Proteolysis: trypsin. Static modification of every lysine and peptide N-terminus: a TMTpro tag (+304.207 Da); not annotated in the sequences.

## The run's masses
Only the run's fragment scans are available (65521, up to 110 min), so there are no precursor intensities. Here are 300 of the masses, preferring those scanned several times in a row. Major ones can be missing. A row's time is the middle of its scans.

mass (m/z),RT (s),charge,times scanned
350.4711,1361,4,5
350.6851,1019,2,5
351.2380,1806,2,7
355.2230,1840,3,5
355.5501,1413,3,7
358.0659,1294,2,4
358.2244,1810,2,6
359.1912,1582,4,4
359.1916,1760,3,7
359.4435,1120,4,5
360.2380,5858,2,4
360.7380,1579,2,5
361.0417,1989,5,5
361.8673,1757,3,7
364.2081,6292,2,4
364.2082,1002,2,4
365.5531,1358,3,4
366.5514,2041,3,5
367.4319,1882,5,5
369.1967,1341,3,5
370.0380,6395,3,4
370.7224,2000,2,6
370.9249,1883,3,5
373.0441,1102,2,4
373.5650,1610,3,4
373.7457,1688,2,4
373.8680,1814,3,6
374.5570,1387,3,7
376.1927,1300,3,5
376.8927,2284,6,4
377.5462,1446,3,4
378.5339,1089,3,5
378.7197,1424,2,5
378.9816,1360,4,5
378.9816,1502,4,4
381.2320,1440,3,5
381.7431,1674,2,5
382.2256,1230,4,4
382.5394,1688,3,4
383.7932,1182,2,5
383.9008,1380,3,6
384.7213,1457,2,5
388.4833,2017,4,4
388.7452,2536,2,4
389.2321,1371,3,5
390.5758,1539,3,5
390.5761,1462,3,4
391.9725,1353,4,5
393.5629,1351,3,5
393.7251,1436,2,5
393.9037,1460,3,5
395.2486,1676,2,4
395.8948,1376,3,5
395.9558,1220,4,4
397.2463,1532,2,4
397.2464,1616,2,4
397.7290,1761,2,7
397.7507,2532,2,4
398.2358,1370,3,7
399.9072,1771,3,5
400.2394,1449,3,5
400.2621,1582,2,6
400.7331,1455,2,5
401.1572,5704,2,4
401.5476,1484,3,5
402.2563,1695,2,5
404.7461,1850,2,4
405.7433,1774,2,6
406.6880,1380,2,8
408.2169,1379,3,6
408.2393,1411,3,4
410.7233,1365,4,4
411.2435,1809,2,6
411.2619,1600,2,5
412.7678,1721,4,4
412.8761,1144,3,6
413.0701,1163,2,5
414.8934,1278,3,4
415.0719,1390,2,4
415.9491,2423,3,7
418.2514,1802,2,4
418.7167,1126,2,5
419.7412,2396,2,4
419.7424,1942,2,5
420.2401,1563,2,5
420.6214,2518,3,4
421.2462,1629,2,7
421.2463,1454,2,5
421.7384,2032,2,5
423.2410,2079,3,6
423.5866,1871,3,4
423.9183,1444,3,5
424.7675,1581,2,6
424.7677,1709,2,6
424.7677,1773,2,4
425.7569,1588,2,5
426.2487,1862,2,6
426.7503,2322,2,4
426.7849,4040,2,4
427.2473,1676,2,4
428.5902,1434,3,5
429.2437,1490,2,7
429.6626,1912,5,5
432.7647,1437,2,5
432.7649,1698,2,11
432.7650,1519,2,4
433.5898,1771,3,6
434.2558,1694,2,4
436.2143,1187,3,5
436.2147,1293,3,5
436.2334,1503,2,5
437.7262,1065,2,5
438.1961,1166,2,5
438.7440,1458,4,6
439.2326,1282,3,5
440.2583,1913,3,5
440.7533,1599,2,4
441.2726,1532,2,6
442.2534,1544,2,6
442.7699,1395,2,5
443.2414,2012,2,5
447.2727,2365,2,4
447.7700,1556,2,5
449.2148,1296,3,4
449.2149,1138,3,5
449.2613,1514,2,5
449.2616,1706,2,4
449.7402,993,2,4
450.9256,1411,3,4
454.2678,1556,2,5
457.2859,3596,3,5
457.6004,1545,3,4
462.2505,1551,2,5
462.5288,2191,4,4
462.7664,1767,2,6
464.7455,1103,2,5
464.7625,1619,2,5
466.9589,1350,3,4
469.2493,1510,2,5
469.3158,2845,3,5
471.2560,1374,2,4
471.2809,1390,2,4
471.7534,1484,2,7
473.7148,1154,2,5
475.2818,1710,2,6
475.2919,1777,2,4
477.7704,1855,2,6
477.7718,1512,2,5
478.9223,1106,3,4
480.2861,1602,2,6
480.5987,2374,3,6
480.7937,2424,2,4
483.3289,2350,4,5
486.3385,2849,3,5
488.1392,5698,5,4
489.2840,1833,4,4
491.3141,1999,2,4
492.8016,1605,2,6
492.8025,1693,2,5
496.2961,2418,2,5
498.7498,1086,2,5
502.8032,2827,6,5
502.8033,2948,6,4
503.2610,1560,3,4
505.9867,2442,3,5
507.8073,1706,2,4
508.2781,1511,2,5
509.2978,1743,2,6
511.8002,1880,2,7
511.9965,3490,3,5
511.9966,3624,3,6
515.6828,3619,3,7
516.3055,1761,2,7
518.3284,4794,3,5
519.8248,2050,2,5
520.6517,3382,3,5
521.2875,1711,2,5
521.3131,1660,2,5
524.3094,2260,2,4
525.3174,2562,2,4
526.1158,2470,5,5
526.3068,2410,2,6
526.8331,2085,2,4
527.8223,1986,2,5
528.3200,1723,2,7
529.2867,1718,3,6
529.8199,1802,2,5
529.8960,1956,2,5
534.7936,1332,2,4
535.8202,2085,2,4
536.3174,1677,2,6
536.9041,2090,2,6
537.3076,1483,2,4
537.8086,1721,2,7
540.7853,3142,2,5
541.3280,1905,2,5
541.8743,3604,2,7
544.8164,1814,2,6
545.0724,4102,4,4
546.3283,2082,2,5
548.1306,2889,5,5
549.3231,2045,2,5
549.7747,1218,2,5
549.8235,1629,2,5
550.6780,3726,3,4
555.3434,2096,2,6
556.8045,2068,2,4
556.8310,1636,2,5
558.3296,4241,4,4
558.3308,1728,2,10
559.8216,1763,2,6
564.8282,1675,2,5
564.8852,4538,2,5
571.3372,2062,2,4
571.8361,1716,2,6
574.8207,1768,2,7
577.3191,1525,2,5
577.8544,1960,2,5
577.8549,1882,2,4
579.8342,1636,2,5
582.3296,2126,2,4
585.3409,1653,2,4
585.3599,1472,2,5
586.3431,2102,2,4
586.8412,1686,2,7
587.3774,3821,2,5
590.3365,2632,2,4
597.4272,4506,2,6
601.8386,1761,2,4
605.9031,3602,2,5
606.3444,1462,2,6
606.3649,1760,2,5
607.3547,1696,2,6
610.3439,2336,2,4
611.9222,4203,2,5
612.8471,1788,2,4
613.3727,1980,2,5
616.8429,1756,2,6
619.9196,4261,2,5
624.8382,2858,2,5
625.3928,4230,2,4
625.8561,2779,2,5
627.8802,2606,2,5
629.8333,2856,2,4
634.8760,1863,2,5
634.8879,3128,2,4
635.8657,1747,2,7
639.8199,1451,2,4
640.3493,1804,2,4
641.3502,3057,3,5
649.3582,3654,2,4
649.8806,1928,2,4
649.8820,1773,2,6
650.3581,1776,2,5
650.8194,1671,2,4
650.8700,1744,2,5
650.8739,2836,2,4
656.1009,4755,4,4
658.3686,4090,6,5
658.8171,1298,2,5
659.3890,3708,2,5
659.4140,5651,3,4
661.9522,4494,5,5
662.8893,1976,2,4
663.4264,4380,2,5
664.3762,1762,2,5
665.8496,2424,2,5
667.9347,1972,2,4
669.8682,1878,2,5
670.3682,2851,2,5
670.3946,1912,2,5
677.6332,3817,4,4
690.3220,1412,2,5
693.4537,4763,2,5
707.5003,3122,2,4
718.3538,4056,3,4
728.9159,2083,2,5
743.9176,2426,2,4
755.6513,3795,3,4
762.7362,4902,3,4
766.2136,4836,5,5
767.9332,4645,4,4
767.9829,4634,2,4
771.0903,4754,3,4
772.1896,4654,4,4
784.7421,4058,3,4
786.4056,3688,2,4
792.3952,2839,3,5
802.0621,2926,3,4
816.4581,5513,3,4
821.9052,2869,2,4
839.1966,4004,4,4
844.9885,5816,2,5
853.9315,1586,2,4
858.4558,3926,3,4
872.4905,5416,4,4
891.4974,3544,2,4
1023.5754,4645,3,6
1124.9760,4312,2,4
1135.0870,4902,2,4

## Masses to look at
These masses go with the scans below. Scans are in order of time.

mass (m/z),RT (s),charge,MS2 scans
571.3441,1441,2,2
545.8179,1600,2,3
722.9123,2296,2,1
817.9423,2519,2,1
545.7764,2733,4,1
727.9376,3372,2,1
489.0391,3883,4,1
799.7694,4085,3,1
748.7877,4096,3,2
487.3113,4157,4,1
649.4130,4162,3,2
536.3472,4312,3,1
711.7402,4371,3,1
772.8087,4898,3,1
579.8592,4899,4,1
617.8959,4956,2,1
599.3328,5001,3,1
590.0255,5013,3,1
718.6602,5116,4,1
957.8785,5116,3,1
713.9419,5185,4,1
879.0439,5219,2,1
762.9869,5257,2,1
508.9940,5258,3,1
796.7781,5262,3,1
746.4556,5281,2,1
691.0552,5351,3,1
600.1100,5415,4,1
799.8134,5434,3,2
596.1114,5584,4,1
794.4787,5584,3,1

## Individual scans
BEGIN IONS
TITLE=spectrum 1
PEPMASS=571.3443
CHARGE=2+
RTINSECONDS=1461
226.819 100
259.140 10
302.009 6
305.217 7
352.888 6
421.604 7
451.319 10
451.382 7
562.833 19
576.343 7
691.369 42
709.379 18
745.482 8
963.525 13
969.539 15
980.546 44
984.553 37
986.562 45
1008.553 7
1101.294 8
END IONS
Match: none found

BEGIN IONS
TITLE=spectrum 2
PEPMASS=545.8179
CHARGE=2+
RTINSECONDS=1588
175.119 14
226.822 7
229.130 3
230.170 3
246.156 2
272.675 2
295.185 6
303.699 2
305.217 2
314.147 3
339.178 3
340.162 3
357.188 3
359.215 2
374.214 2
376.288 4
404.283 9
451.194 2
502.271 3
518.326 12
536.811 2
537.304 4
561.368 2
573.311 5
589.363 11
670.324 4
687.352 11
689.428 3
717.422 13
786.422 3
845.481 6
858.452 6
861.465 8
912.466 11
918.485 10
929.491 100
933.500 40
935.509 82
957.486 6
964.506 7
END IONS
Match: VNAQQAR
Confidence: firm
Fragment matches:
175.119	y1
246.156	y2
374.214	y3
502.271	y4
573.311	y5
687.352	y6
404.283	b1
518.326	b2
589.363	b3
717.422	b4
845.481	b5
229.130	y2-NH3
357.188	y3-NH3
670.324	y6-NH3
376.288	a1
561.368	a3
689.428	a4
536.811	precursor-H2O++
537.304	precursor-NH3++
314.147	internal-NAQ
305.217	intact tag

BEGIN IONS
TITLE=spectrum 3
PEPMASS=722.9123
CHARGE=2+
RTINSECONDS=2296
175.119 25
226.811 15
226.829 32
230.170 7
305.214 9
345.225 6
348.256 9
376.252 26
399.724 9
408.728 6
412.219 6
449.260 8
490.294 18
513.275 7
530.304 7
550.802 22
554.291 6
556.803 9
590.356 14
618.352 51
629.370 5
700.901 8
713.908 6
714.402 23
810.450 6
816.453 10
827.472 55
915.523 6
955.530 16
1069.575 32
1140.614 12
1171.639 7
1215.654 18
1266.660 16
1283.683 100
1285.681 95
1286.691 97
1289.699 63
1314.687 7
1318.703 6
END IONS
Match: ANQPTVNAAVR
Confidence: firm
Fragment matches:
175.119	y1
345.225	y3
530.304	y5
629.370	y6
827.472	y8
955.530	y9
1069.575	y10
376.252	b1
490.294	b2
618.352	b3
816.453	b5
915.523	b6
1171.639	b9
513.275	y5-NH3
810.450	y8-NH3
348.256	a1
590.356	a3
713.908	precursor-H2O++
714.402	precursor-NH3++
412.219	internal-PTVN
554.291	internal-PTVNAA
305.214	intact tag

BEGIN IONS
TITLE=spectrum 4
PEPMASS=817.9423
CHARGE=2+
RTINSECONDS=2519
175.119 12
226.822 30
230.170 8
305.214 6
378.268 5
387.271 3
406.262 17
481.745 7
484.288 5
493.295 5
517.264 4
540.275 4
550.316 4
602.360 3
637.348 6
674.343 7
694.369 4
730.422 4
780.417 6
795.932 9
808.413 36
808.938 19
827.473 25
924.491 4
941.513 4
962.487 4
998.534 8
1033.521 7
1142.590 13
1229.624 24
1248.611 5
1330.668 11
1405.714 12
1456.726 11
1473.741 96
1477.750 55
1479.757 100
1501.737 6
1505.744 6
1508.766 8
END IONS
Match: TSGSGNPGATNVLR
Confidence: firm
Fragment matches:
175.119	y1
387.271	y3
602.360	y5
730.422	y7
827.473	y8
941.513	y9
998.534	y10
1142.590	y12
1229.624	y13
406.262	b1
493.295	b2
550.316	b3
637.348	b4
694.369	b5
808.413	b6
962.487	b8
1033.521	b9
1248.611	b11
484.288	y4-NH3
924.491	y9-NH3
378.268	a1
780.417	a6
808.938	precursor-H2O++
540.275	internal-PGATNV
305.214	intact tag

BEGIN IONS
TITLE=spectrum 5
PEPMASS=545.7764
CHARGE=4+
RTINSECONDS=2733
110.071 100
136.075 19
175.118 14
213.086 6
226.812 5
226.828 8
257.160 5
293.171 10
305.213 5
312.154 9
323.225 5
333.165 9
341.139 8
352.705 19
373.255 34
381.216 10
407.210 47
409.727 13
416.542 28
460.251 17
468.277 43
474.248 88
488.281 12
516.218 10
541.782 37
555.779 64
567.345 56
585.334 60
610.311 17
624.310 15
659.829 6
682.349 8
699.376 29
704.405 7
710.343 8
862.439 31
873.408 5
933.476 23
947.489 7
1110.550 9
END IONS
Match: YVHGGEYHAYNPDVVR
Confidence: firm
Fragment matches:
175.118	y1
373.255	y3
488.281	y4
585.334	y5
293.171	y5++
699.376	y6
862.439	y7
933.476	y8
468.277	b1
567.345	b2
704.405	b3
352.705	b3++
381.216	b4++
409.727	b5++
947.489	b6
474.248	b6++
1110.550	b7
555.779	b7++
624.310	b8++
416.542	b8+++
659.829	b9++
257.160	y2-NH3
682.349	y6-NH3
213.086	internal-PD
312.154	internal-PDV
110.071	Imm-H
136.075	Imm-Y
305.213	intact tag

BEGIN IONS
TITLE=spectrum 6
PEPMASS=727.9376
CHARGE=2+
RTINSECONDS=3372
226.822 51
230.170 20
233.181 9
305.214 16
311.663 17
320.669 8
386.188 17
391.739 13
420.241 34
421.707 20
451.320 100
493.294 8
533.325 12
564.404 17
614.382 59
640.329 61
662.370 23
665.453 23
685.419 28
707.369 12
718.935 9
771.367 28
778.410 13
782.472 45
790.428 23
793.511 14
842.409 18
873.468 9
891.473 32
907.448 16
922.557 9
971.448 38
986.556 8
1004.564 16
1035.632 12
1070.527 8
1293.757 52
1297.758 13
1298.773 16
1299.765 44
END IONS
Match: DIQ[Deamidated]QTIK
Confidence: firm
Fragment matches:
451.320	y1
564.404	y2
665.453	y3
793.511	y4
922.557	y5
1035.632	y6
420.241	b1
533.325	b2
662.370	b3
790.428	b4
891.473	b5
1004.564	b6
873.468	b5-H2O
986.556	b6-H2O
718.935	precursor-H2O++
305.214	intact tag

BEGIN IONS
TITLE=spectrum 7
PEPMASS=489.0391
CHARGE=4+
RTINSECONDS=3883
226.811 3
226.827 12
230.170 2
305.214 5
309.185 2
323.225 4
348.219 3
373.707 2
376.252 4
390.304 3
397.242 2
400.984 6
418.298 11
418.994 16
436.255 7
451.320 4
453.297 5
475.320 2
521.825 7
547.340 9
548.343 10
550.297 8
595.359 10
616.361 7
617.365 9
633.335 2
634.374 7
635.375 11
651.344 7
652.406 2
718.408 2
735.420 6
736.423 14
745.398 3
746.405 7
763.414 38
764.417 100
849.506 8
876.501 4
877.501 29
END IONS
Match: MNTLFHNALKR
Confidence: firm
Fragment matches:
453.297	y5++
521.825	y6++
348.219	y6+++
595.359	y7++
397.242	y7+++
436.255	b1
550.297	b2
651.344	b3
633.335	b3-H2O
305.214	intact tag

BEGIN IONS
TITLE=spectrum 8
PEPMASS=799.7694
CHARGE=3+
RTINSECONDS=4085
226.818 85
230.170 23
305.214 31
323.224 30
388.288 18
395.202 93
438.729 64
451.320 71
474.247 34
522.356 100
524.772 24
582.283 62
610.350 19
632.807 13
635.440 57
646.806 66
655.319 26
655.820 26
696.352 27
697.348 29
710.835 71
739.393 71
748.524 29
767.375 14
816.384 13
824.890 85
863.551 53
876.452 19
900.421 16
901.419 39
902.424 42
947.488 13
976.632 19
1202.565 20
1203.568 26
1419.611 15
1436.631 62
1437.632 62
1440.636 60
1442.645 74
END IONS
Match: YAAEHATDEQIDLLAK as its M+1 isotope
Confidence: firm
Fragment matches:
451.320	y1
522.356	y2
635.440	y3
748.524	y4
863.551	y5
976.632	y6
610.350	b3
739.393	b4
876.452	b5
438.729	b5++
947.488	b6
474.247	b6++
524.772	b7++
582.283	b8++
646.806	b9++
710.835	b10++
767.375	b11++
824.890	b12++
816.384	b12-NH3++
305.214	intact tag

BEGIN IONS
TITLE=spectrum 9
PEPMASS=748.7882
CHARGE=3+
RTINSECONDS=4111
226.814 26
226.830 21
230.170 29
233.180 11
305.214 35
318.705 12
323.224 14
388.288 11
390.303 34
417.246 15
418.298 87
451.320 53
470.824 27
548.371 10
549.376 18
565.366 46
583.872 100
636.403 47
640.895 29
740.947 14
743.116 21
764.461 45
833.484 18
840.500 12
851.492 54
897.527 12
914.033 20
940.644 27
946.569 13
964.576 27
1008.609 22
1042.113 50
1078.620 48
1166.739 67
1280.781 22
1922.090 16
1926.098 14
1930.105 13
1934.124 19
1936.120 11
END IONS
Match: IFAQSLNPEGKK
Confidence: firm
Fragment matches:
451.320	y1
940.644	y3
470.824	y3++
1166.739	y5
583.872	y5++
1280.781	y6
640.895	y6++
740.947	y8++
840.500	y10++
914.033	y11++
418.298	b1
565.366	b2
636.403	b3
764.461	b4
851.492	b5
964.576	b6
1078.620	b7
897.527	b11++
833.484	b5-H2O
946.569	b6-H2O
390.303	a1
743.116	precursor-NH3+++
305.214	intact tag

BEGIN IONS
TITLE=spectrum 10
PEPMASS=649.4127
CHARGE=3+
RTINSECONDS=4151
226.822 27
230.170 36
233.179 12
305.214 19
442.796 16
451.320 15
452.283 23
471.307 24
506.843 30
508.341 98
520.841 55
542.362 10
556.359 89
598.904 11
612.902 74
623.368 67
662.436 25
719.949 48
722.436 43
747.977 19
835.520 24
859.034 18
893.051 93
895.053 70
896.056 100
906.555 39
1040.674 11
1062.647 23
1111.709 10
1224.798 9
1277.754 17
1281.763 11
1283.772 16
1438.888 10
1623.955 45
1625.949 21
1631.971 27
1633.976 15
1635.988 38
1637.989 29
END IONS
Match: FKGVALVDGK
Confidence: firm
Fragment matches:
451.320	y1
508.341	y2
623.368	y3
722.436	y4
835.520	y5
906.555	y6
1062.647	y8
747.977	y9++
452.283	b1
442.796	b2++
471.307	b3++
1040.674	b4
520.841	b4++
1111.709	b5
556.359	b5++
1224.798	b6
612.902	b6++
662.436	b7++
1438.888	b8
719.949	b8++
305.214	intact tag

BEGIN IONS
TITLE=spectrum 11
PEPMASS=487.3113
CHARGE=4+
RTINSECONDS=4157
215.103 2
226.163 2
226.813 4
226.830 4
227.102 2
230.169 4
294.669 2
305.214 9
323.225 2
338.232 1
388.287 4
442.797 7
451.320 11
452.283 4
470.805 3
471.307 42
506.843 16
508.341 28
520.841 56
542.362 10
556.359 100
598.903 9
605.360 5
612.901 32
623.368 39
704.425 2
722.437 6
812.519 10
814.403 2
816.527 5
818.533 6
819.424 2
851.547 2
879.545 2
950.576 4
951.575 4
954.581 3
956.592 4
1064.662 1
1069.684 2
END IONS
The same neutral mass as scan 10, in a different charge state and at about the same time. Shared peaks include scan 10's b3++, b4++, b5++, b6++, y1, y2, y3 and y4.
Match: FKGVALVDGK
Confidence: firm
Fragment matches:
451.320	y1
226.163	y1++
508.341	y2
623.368	y3
722.437	y4
452.283	b1
442.797	b2++
471.307	b3++
520.841	b4++
556.359	b5++
612.901	b6++
605.360	y3-H2O
704.425	y4-H2O
215.103	internal-VD
305.214	intact tag

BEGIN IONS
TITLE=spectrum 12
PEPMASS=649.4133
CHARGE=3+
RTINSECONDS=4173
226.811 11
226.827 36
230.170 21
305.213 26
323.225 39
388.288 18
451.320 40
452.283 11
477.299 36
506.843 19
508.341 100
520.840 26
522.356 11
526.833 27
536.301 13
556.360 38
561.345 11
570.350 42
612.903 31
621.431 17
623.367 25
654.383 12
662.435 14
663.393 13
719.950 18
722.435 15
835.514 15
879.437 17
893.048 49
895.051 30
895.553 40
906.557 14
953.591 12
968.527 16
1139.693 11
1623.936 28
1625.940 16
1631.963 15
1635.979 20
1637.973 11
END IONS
The same precursor as scan 10 and at about the same time. The peaks in common include that scan's b7++, b8++, y1, y2, y3, y4, y5 and y6.
Match: FKGVALVDGK
Confidence: firm
Fragment matches:
451.320	y1
508.341	y2
623.367	y3
722.435	y4
835.514	y5
906.557	y6
452.283	b1
520.840	b4++
556.360	b5++
612.903	b6++
662.435	b7++
719.950	b8++
305.213	intact tag

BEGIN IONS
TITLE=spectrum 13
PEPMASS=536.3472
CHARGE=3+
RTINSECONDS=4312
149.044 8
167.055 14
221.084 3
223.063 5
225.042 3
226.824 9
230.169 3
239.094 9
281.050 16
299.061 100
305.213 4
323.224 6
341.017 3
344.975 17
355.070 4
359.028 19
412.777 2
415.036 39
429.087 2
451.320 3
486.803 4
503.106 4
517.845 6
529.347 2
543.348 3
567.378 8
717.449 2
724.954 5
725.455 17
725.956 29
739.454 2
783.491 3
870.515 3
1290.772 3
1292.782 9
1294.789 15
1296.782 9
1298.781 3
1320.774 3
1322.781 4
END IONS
Match: KSPLVWIR
Confidence: fair
Fragment matches:
783.491	y6
870.515	y7
412.777	b2++
517.845	b4++
567.378	b5++
305.213	intact tag

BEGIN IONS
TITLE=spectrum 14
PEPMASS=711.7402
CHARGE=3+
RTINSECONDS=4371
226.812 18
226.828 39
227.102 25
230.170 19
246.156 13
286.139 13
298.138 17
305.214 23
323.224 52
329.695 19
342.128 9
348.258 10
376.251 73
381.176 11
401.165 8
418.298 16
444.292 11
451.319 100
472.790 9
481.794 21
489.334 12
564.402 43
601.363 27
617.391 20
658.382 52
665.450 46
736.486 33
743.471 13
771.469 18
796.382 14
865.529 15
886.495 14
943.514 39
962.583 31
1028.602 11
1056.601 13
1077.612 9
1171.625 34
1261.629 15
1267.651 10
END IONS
Match: APQGIDGIDPEATLK
Confidence: firm
Fragment matches:
451.319	y1
564.402	y2
665.450	y3
736.486	y4
865.529	y5
962.583	y6
481.794	y6++
1077.612	y7
376.251	b1
601.363	b3
658.382	b4
771.469	b5
886.495	b6
943.514	b7
1056.601	b8
1171.625	b9
472.790	y6-H2O++
348.258	a1
743.471	a5
1028.602	a8
227.102	internal-PE
286.139	internal-GID
298.138	internal-PEA
342.128	internal-DPE
401.165	internal-DGID
305.214	intact tag

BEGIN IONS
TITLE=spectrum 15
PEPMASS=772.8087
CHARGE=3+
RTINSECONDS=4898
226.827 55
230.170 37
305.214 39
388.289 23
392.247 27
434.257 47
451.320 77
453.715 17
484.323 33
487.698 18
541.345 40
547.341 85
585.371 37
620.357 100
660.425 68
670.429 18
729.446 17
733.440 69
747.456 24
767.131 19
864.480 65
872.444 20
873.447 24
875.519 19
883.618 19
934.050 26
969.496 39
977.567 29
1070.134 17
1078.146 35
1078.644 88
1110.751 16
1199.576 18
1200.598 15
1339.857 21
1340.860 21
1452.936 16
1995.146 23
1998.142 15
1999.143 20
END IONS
Match: SLDLMLGATNLKK
Confidence: firm
Fragment matches:
451.320	y1
883.618	y2
1110.751	y4
1339.857	y7
670.429	y7++
1452.936	y8
392.247	b1
620.357	b3
733.440	b4
864.480	b5
977.567	b6
767.131	precursor-NH3+++
305.214	intact tag
1340.860	y7 isotope

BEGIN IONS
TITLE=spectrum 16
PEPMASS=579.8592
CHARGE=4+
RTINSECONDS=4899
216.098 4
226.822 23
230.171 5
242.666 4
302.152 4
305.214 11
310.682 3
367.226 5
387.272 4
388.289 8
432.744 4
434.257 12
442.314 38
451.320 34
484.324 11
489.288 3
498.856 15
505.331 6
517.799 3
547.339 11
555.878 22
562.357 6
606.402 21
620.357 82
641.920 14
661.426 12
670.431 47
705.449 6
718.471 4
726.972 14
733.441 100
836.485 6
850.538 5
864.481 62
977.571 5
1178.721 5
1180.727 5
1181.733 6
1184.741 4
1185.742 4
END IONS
The same neutral mass as scan 15, in a different charge state and at about the same time. Shared peaks include scan 15's b3, b4, b5, b6, y1 and y7++.
Match: SLDLMLGATNLKK
Confidence: firm
Fragment matches:
451.320	y1
442.314	y2++
498.856	y3++
555.878	y4++
606.402	y5++
641.920	y6++
670.431	y7++
726.972	y8++
505.331	b2
620.357	b3
733.441	b4
864.481	b5
977.571	b6
661.426	y7-H2O++
705.449	a4
836.485	a5
216.098	internal-TN
302.152	internal-MLG
305.214	intact tag

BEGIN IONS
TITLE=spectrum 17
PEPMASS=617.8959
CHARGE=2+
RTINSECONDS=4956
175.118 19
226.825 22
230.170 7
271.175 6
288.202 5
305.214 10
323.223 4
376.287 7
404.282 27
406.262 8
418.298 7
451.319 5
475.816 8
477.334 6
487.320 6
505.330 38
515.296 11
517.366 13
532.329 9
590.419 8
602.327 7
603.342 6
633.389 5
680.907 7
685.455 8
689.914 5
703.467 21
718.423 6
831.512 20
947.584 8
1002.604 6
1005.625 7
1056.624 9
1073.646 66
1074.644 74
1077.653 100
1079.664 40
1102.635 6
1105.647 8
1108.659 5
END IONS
Match: VLVSPFLR
Confidence: firm
Fragment matches:
175.118	y1
288.202	y2
532.329	y4
718.423	y6
831.512	y7
404.282	b1
517.366	b2
703.467	b4
947.584	b6
271.175	y2-NH3
515.296	y4-NH3
602.327	y5-NH3
685.455	b4-H2O
376.287	a1
305.214	intact tag

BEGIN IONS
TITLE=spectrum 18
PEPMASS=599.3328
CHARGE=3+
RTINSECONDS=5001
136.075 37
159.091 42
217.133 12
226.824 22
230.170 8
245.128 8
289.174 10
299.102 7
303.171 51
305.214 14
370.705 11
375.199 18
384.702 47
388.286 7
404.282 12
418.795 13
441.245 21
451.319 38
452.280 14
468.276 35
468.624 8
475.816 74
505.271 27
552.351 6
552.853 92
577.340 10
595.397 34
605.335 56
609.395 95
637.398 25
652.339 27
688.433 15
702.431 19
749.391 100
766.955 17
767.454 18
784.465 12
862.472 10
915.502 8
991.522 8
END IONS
Match: YHYLMFWK
Confidence: firm
Fragment matches:
451.319	y1
637.398	y2
784.465	y3
915.502	y4
468.276	b1
605.335	b2
303.171	b2++
384.702	b3++
441.245	b4++
577.340	a2
136.075	Imm-Y
159.091	Imm-W
305.214	intact tag

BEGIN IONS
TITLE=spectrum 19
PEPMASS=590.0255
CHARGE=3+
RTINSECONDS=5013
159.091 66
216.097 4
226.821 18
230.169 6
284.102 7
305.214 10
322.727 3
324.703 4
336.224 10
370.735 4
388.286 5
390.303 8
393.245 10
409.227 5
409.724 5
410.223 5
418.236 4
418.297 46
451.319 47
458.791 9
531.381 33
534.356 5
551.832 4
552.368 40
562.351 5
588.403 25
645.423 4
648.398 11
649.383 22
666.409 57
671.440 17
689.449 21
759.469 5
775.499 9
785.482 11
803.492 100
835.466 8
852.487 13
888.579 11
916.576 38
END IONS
Match: LLGTNLWNTK
Confidence: firm
Fragment matches:
451.319	y1
552.368	y2
666.409	y3
852.487	y4
418.297	b1
531.381	b2
588.403	b3
689.449	b4
803.492	b5
916.576	b6
534.356	y2-H2O
648.398	y3-H2O
649.383	y3-NH3
324.703	y3-H2O++
835.466	y4-NH3
418.236	y4-NH3++
671.440	b4-H2O
785.482	b5-H2O
390.303	a1
775.499	a5
888.579	a6
216.097	internal-TN
159.091	Imm-W
305.214	intact tag

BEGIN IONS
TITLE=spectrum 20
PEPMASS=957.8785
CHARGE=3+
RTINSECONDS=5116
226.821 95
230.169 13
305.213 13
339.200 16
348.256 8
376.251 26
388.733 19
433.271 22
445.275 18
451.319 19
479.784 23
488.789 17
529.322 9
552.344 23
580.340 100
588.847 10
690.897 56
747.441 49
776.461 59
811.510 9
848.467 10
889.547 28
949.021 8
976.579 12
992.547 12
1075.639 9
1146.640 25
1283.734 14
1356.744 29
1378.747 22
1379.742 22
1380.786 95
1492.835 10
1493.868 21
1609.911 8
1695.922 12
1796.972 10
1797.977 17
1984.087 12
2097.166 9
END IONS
Match: AGFPVLSVTSDLPGSTGVAGFRK
Confidence: firm
Fragment matches:
451.319	y1
811.510	y4
1283.734	y10
1380.786	y11
690.897	y11++
1493.868	y12
747.441	y12++
1695.922	y14
848.467	y14++
1796.972	y15
1146.640	y20++
376.251	b1
433.271	b2
580.340	b3
776.461	b5
889.547	b6
976.579	b7
1075.639	b8
1378.747	b11
348.256	a1
552.344	a3
305.213	intact tag
1379.742	b11 isotope
1797.977	y15 isotope

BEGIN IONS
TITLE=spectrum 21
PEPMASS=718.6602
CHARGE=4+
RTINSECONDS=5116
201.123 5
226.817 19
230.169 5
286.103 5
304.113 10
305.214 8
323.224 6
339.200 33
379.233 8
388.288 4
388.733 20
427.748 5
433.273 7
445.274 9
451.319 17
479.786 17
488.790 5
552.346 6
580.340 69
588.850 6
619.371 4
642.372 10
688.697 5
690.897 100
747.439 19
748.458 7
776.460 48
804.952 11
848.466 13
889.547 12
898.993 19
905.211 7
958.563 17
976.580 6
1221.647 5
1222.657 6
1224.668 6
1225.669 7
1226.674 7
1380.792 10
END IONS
Same neutral mass as scan 20, at another charge and at about the same time. The peaks in common include scan 20's b5, b6, b7, y1, y11, y11++, y12++ and y14++.
Match: AGFPVLSVTSDLPGSTGVAGFRK
Confidence: firm
Fragment matches:
451.319	y1
642.372	y10++
1380.792	y11
690.897	y11++
747.439	y12++
804.952	y13++
848.466	y14++
898.993	y15++
433.273	b2
580.340	b3
776.460	b5
889.547	b6
976.580	b7
958.563	b7-H2O
552.346	a3
201.123	internal-LS
286.103	internal-TSD-H2O
304.113	internal-TSD
305.214	intact tag

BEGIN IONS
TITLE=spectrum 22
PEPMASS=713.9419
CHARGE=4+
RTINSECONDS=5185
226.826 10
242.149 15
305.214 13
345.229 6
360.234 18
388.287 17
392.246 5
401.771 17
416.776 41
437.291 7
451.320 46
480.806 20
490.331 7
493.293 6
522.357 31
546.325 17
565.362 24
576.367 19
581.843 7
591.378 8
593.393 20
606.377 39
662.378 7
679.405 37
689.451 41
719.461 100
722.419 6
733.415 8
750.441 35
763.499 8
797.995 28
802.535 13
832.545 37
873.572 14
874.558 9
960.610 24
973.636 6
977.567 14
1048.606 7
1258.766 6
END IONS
Match: SIALLAMTGKPTSPLGLAAK
Confidence: firm
Fragment matches:
451.320	y1
522.357	y2
593.393	y3
763.499	y5
973.636	y7
1258.766	y10
392.246	b1
576.367	b3
689.451	b4
802.535	b5
873.572	b6
797.995	b10++
345.229	y4-NH3++
242.149	internal-GLA
591.378	internal-TGK
722.419	internal-MTGK
305.214	intact tag

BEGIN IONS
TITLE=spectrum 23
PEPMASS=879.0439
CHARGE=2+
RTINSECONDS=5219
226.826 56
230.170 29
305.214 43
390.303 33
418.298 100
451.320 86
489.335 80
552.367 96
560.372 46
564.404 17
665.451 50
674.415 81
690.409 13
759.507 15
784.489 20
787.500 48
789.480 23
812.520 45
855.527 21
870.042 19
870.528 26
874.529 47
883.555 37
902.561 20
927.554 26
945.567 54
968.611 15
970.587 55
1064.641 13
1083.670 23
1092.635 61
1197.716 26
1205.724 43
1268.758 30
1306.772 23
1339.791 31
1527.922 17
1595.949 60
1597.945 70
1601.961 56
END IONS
Match: LAANLSAFITK
Confidence: firm
Fragment matches:
451.320	y1
552.367	y2
665.451	y3
812.520	y4
883.555	y5
970.587	y6
1083.670	y7
1197.716	y8
1268.758	y9
1339.791	y10
418.298	b1
489.335	b2
560.372	b3
674.415	b4
787.500	b5
874.529	b6
945.567	b7
1092.635	b8
1205.724	b9
1306.772	b10
927.554	b7-H2O
390.303	a1
759.507	a5
1064.641	a8
870.042	precursor-H2O++
870.528	precursor-NH3++
305.214	intact tag

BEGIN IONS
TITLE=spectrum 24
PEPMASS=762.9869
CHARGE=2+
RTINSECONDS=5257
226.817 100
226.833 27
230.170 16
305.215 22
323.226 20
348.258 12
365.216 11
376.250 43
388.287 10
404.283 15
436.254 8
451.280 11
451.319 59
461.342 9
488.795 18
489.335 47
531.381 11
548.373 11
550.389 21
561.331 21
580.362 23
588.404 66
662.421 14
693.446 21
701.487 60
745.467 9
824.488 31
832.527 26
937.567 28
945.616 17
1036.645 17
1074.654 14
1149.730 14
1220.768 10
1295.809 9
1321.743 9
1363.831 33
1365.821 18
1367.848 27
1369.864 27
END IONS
Match: ALVLMLEK
Confidence: firm
Fragment matches:
451.319	y1
580.362	y2
693.446	y3
824.488	y4
937.567	y5
1036.645	y6
1149.730	y7
376.250	b1
489.335	b2
588.404	b3
701.487	b4
832.527	b5
945.616	b6
1074.654	b7
348.258	a1
461.342	a2
305.215	intact tag

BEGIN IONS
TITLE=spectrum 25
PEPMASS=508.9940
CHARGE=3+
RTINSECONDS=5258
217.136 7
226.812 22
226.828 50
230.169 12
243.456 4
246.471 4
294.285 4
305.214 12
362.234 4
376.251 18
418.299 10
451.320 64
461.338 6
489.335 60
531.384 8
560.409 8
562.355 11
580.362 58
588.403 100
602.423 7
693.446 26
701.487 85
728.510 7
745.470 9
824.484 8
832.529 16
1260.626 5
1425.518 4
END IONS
Same neutral mass as scan 24, at another charge and at about the same time. Shared peaks include that scan's b2, b3, b4, b5, y1, y2, y3 and y4.
Match: ALVLMLEK
Confidence: firm
Fragment matches:
451.320	y1
580.362	y2
693.446	y3
824.484	y4
376.251	b1
489.335	b2
588.403	b3
701.487	b4
832.529	b5
562.355	y2-H2O
461.338	a2
560.409	a3
305.214	intact tag

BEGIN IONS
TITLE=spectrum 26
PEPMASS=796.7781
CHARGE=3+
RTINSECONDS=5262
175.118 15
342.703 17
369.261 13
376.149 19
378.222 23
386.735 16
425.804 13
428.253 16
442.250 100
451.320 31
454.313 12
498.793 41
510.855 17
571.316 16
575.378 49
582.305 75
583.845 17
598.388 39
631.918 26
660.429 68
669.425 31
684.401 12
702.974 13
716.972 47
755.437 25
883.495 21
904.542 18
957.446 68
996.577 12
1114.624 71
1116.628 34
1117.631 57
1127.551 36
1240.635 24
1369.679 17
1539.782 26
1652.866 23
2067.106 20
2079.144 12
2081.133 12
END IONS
Match: HELAQLLGFENYAFK
Confidence: firm
Fragment matches:
451.320	y1
598.388	y2
669.425	y3
571.316	b2
684.401	b3
342.703	b3++
755.437	b4
378.222	b4++
883.495	b5
442.250	b5++
996.577	b6
498.793	b6++
583.845	b8++
Likely also present: KIGLELGLPYDMLYR (3+), giving y1 175.118, y4 582.305, y7 957.446, y9 1127.551, y10 1240.635, y11 1369.679, y13 1539.782, y14 1652.866

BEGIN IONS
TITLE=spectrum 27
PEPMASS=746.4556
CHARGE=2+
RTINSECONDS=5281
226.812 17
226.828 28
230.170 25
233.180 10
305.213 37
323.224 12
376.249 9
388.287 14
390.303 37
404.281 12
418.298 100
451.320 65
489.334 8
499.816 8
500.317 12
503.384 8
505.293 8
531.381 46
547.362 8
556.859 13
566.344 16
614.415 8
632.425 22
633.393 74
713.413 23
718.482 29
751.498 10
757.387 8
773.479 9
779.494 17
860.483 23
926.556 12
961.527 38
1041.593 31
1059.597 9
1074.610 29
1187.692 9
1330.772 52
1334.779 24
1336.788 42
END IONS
Match: LITFFDK
Confidence: firm
Fragment matches:
451.320	y1
566.344	y2
713.413	y3
860.483	y4
961.527	y5
1074.610	y6
418.298	b1
531.381	b2
632.425	b3
779.494	b4
926.556	b5
1041.593	b6
614.415	b3-H2O
390.303	a1
503.384	a2
751.498	a4
305.213	intact tag

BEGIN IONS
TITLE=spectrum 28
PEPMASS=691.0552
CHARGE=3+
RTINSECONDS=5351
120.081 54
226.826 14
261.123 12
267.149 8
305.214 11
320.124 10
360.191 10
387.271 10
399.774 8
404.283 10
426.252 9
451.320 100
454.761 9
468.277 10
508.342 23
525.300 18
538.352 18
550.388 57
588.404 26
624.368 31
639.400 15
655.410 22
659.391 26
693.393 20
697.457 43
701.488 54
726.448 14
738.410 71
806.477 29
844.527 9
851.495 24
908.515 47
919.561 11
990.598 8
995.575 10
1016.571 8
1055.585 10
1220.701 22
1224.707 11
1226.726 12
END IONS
Match: YGVNLGFN[Deamidated]GFFVK
Confidence: good
Fragment matches:
451.320	y1
550.388	y2
697.457	y3
844.527	y4
1016.571	y6
468.277	b1
525.300	b2
624.368	b3
738.410	b4
851.495	b5
908.515	b6
1055.585	b7
320.124	internal-GFN[Deamidated]
120.081	Imm-F
305.214	intact tag

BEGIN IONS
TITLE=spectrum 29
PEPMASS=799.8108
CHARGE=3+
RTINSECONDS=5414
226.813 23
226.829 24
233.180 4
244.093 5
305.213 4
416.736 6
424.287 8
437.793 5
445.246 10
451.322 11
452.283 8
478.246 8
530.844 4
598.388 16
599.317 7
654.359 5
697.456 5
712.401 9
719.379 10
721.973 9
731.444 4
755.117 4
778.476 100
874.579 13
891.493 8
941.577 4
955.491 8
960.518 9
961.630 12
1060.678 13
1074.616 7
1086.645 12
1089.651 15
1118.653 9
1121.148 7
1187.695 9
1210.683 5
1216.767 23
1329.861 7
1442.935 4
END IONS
Match: FM[Oxidation]LQDLLGVVSPGLKR
Confidence: firm
Fragment matches:
874.579	y5
437.793	y5++
1060.678	y7
530.844	y7++
1216.767	y9
1329.861	y10
1442.935	y11
721.973	y11++
452.283	b1
599.317	b2
712.401	b3
955.491	b5
891.493	b5-CH4SO
424.287	a1
778.476	precursor-CH4SO+++
305.213	intact tag

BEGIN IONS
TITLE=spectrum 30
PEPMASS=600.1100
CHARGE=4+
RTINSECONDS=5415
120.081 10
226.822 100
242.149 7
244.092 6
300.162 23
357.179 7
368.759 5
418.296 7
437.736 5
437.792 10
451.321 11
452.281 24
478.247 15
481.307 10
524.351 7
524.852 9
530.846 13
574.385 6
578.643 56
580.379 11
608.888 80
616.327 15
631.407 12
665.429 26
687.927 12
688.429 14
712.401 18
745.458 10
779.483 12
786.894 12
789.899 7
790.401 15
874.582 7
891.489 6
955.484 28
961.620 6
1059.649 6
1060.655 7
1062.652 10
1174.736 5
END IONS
The same neutral mass as scan 29, in a different charge state and at about the same time. The peaks in common include scan 29's b1, b3, b5, y5, y5++ and y7++.
Match: FM[Oxidation]LQDLLGVVSPGLKR
Confidence: firm
Fragment matches:
874.582	y5
437.792	y5++
961.620	y6
481.307	y6++
530.846	y7++
580.379	y8++
608.888	y9++
665.429	y10++
779.483	y12++
452.281	b1
712.401	b3
955.484	b5
891.489	b5-CH4SO
357.179	internal-LQD
120.081	Imm-F

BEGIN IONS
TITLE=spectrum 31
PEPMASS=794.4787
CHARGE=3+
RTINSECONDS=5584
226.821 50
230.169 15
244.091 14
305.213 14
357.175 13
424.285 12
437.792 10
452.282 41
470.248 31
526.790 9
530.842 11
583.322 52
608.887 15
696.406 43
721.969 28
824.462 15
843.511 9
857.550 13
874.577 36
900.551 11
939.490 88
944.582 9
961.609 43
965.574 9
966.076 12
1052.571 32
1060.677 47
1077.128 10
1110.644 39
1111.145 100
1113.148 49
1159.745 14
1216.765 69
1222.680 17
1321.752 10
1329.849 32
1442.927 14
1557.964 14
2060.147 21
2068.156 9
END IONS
Compared with scan 29, this peptide measures about 16.00 Da lighter. Shared peaks include scan 29's y5, y5++, y7, y7++, y9, y10, y11 and y11++. Moved by the same mass: that scan's b2 to 583.322, b3 to 696.406, b5 to 939.490.
Match: FMLQDLLGVVSPGLKR
Confidence: firm
Fragment matches:
874.577	y5
437.792	y5++
961.609	y6
1060.677	y7
530.842	y7++
1159.745	y8
1216.765	y9
608.887	y9++
1329.849	y10
1442.927	y11
721.969	y11++
1557.964	y12
843.511	y13++
965.574	y15++
452.282	b1
583.322	b2
696.406	b3
824.462	b4
939.490	b5
1052.571	b6
1222.680	b8
1321.752	b9
857.550	y5-NH3
944.582	y6-NH3
424.285	a1
244.091	internal-QD
357.175	internal-LQD
305.213	intact tag
966.076	y15++ isotope

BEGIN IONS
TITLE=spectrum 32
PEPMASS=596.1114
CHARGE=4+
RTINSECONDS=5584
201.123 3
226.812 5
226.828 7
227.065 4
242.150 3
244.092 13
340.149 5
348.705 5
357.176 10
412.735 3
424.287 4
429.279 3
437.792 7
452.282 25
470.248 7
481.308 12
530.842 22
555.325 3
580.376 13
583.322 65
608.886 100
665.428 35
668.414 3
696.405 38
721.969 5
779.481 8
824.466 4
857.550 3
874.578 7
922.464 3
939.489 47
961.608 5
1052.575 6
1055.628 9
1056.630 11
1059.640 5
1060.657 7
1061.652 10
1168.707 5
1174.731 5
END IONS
The same neutral mass as scan 31, at another charge and at about the same time. Recurring here: that scan's b5, b6, y5, y5++, y6, y7++, y9++ and y11++.
Match: FMLQDLLGVVSPGLKR
Confidence: firm
Fragment matches:
874.578	y5
437.792	y5++
961.608	y6
481.308	y6++
530.842	y7++
580.376	y8++
608.886	y9++
665.428	y10++
721.969	y11++
779.481	y12++
452.282	b1
583.322	b2
696.405	b3
824.466	b4
939.489	b5
1052.575	b6
857.550	y5-NH3
429.279	y5-NH3++
922.464	b5-NH3
424.287	a1
555.325	a2
668.414	a3
242.150	internal-LQ
244.092	internal-QD
357.176	internal-LQD

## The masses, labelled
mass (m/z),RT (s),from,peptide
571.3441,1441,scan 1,no label
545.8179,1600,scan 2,VNAQQAR
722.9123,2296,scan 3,ANQPTVNAAVR
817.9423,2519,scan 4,TSGSGNPGATNVLR
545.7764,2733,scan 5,YVHGGEYHAYNPDVVR
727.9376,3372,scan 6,DIQ[Deamidated]QTIK
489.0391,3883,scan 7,MNTLFHNALKR
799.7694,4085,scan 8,YAAEHATDEQIDLLAK as its M+1 isotope
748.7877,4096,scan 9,IFAQSLNPEGKK
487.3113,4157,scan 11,FKGVALVDGK
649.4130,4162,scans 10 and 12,FKGVALVDGK
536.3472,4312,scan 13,KSPLVWIR (uncertain)
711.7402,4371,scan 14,APQGIDGIDPEATLK
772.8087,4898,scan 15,SLDLMLGATNLKK
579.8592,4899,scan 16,SLDLMLGATNLKK
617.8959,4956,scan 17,VLVSPFLR
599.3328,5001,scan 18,YHYLMFWK
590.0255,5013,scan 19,LLGTNLWNTK
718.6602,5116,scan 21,AGFPVLSVTSDLPGSTGVAGFRK
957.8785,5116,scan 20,AGFPVLSVTSDLPGSTGVAGFRK
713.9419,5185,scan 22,SIALLAMTGKPTSPLGLAAK
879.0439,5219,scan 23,LAANLSAFITK
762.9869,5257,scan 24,ALVLMLEK
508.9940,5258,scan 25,ALVLMLEK
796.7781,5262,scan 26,HELAQLLGFENYAFK
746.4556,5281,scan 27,LITFFDK
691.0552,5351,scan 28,YGVNLGFN[Deamidated]GFFVK
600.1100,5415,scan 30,FM[Oxidation]LQDLLGVVSPGLKR
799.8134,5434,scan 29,FM[Oxidation]LQDLLGVVSPGLKR
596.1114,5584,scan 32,FMLQDLLGVVSPGLKR
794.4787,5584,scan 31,FMLQDLLGVVSPGLKR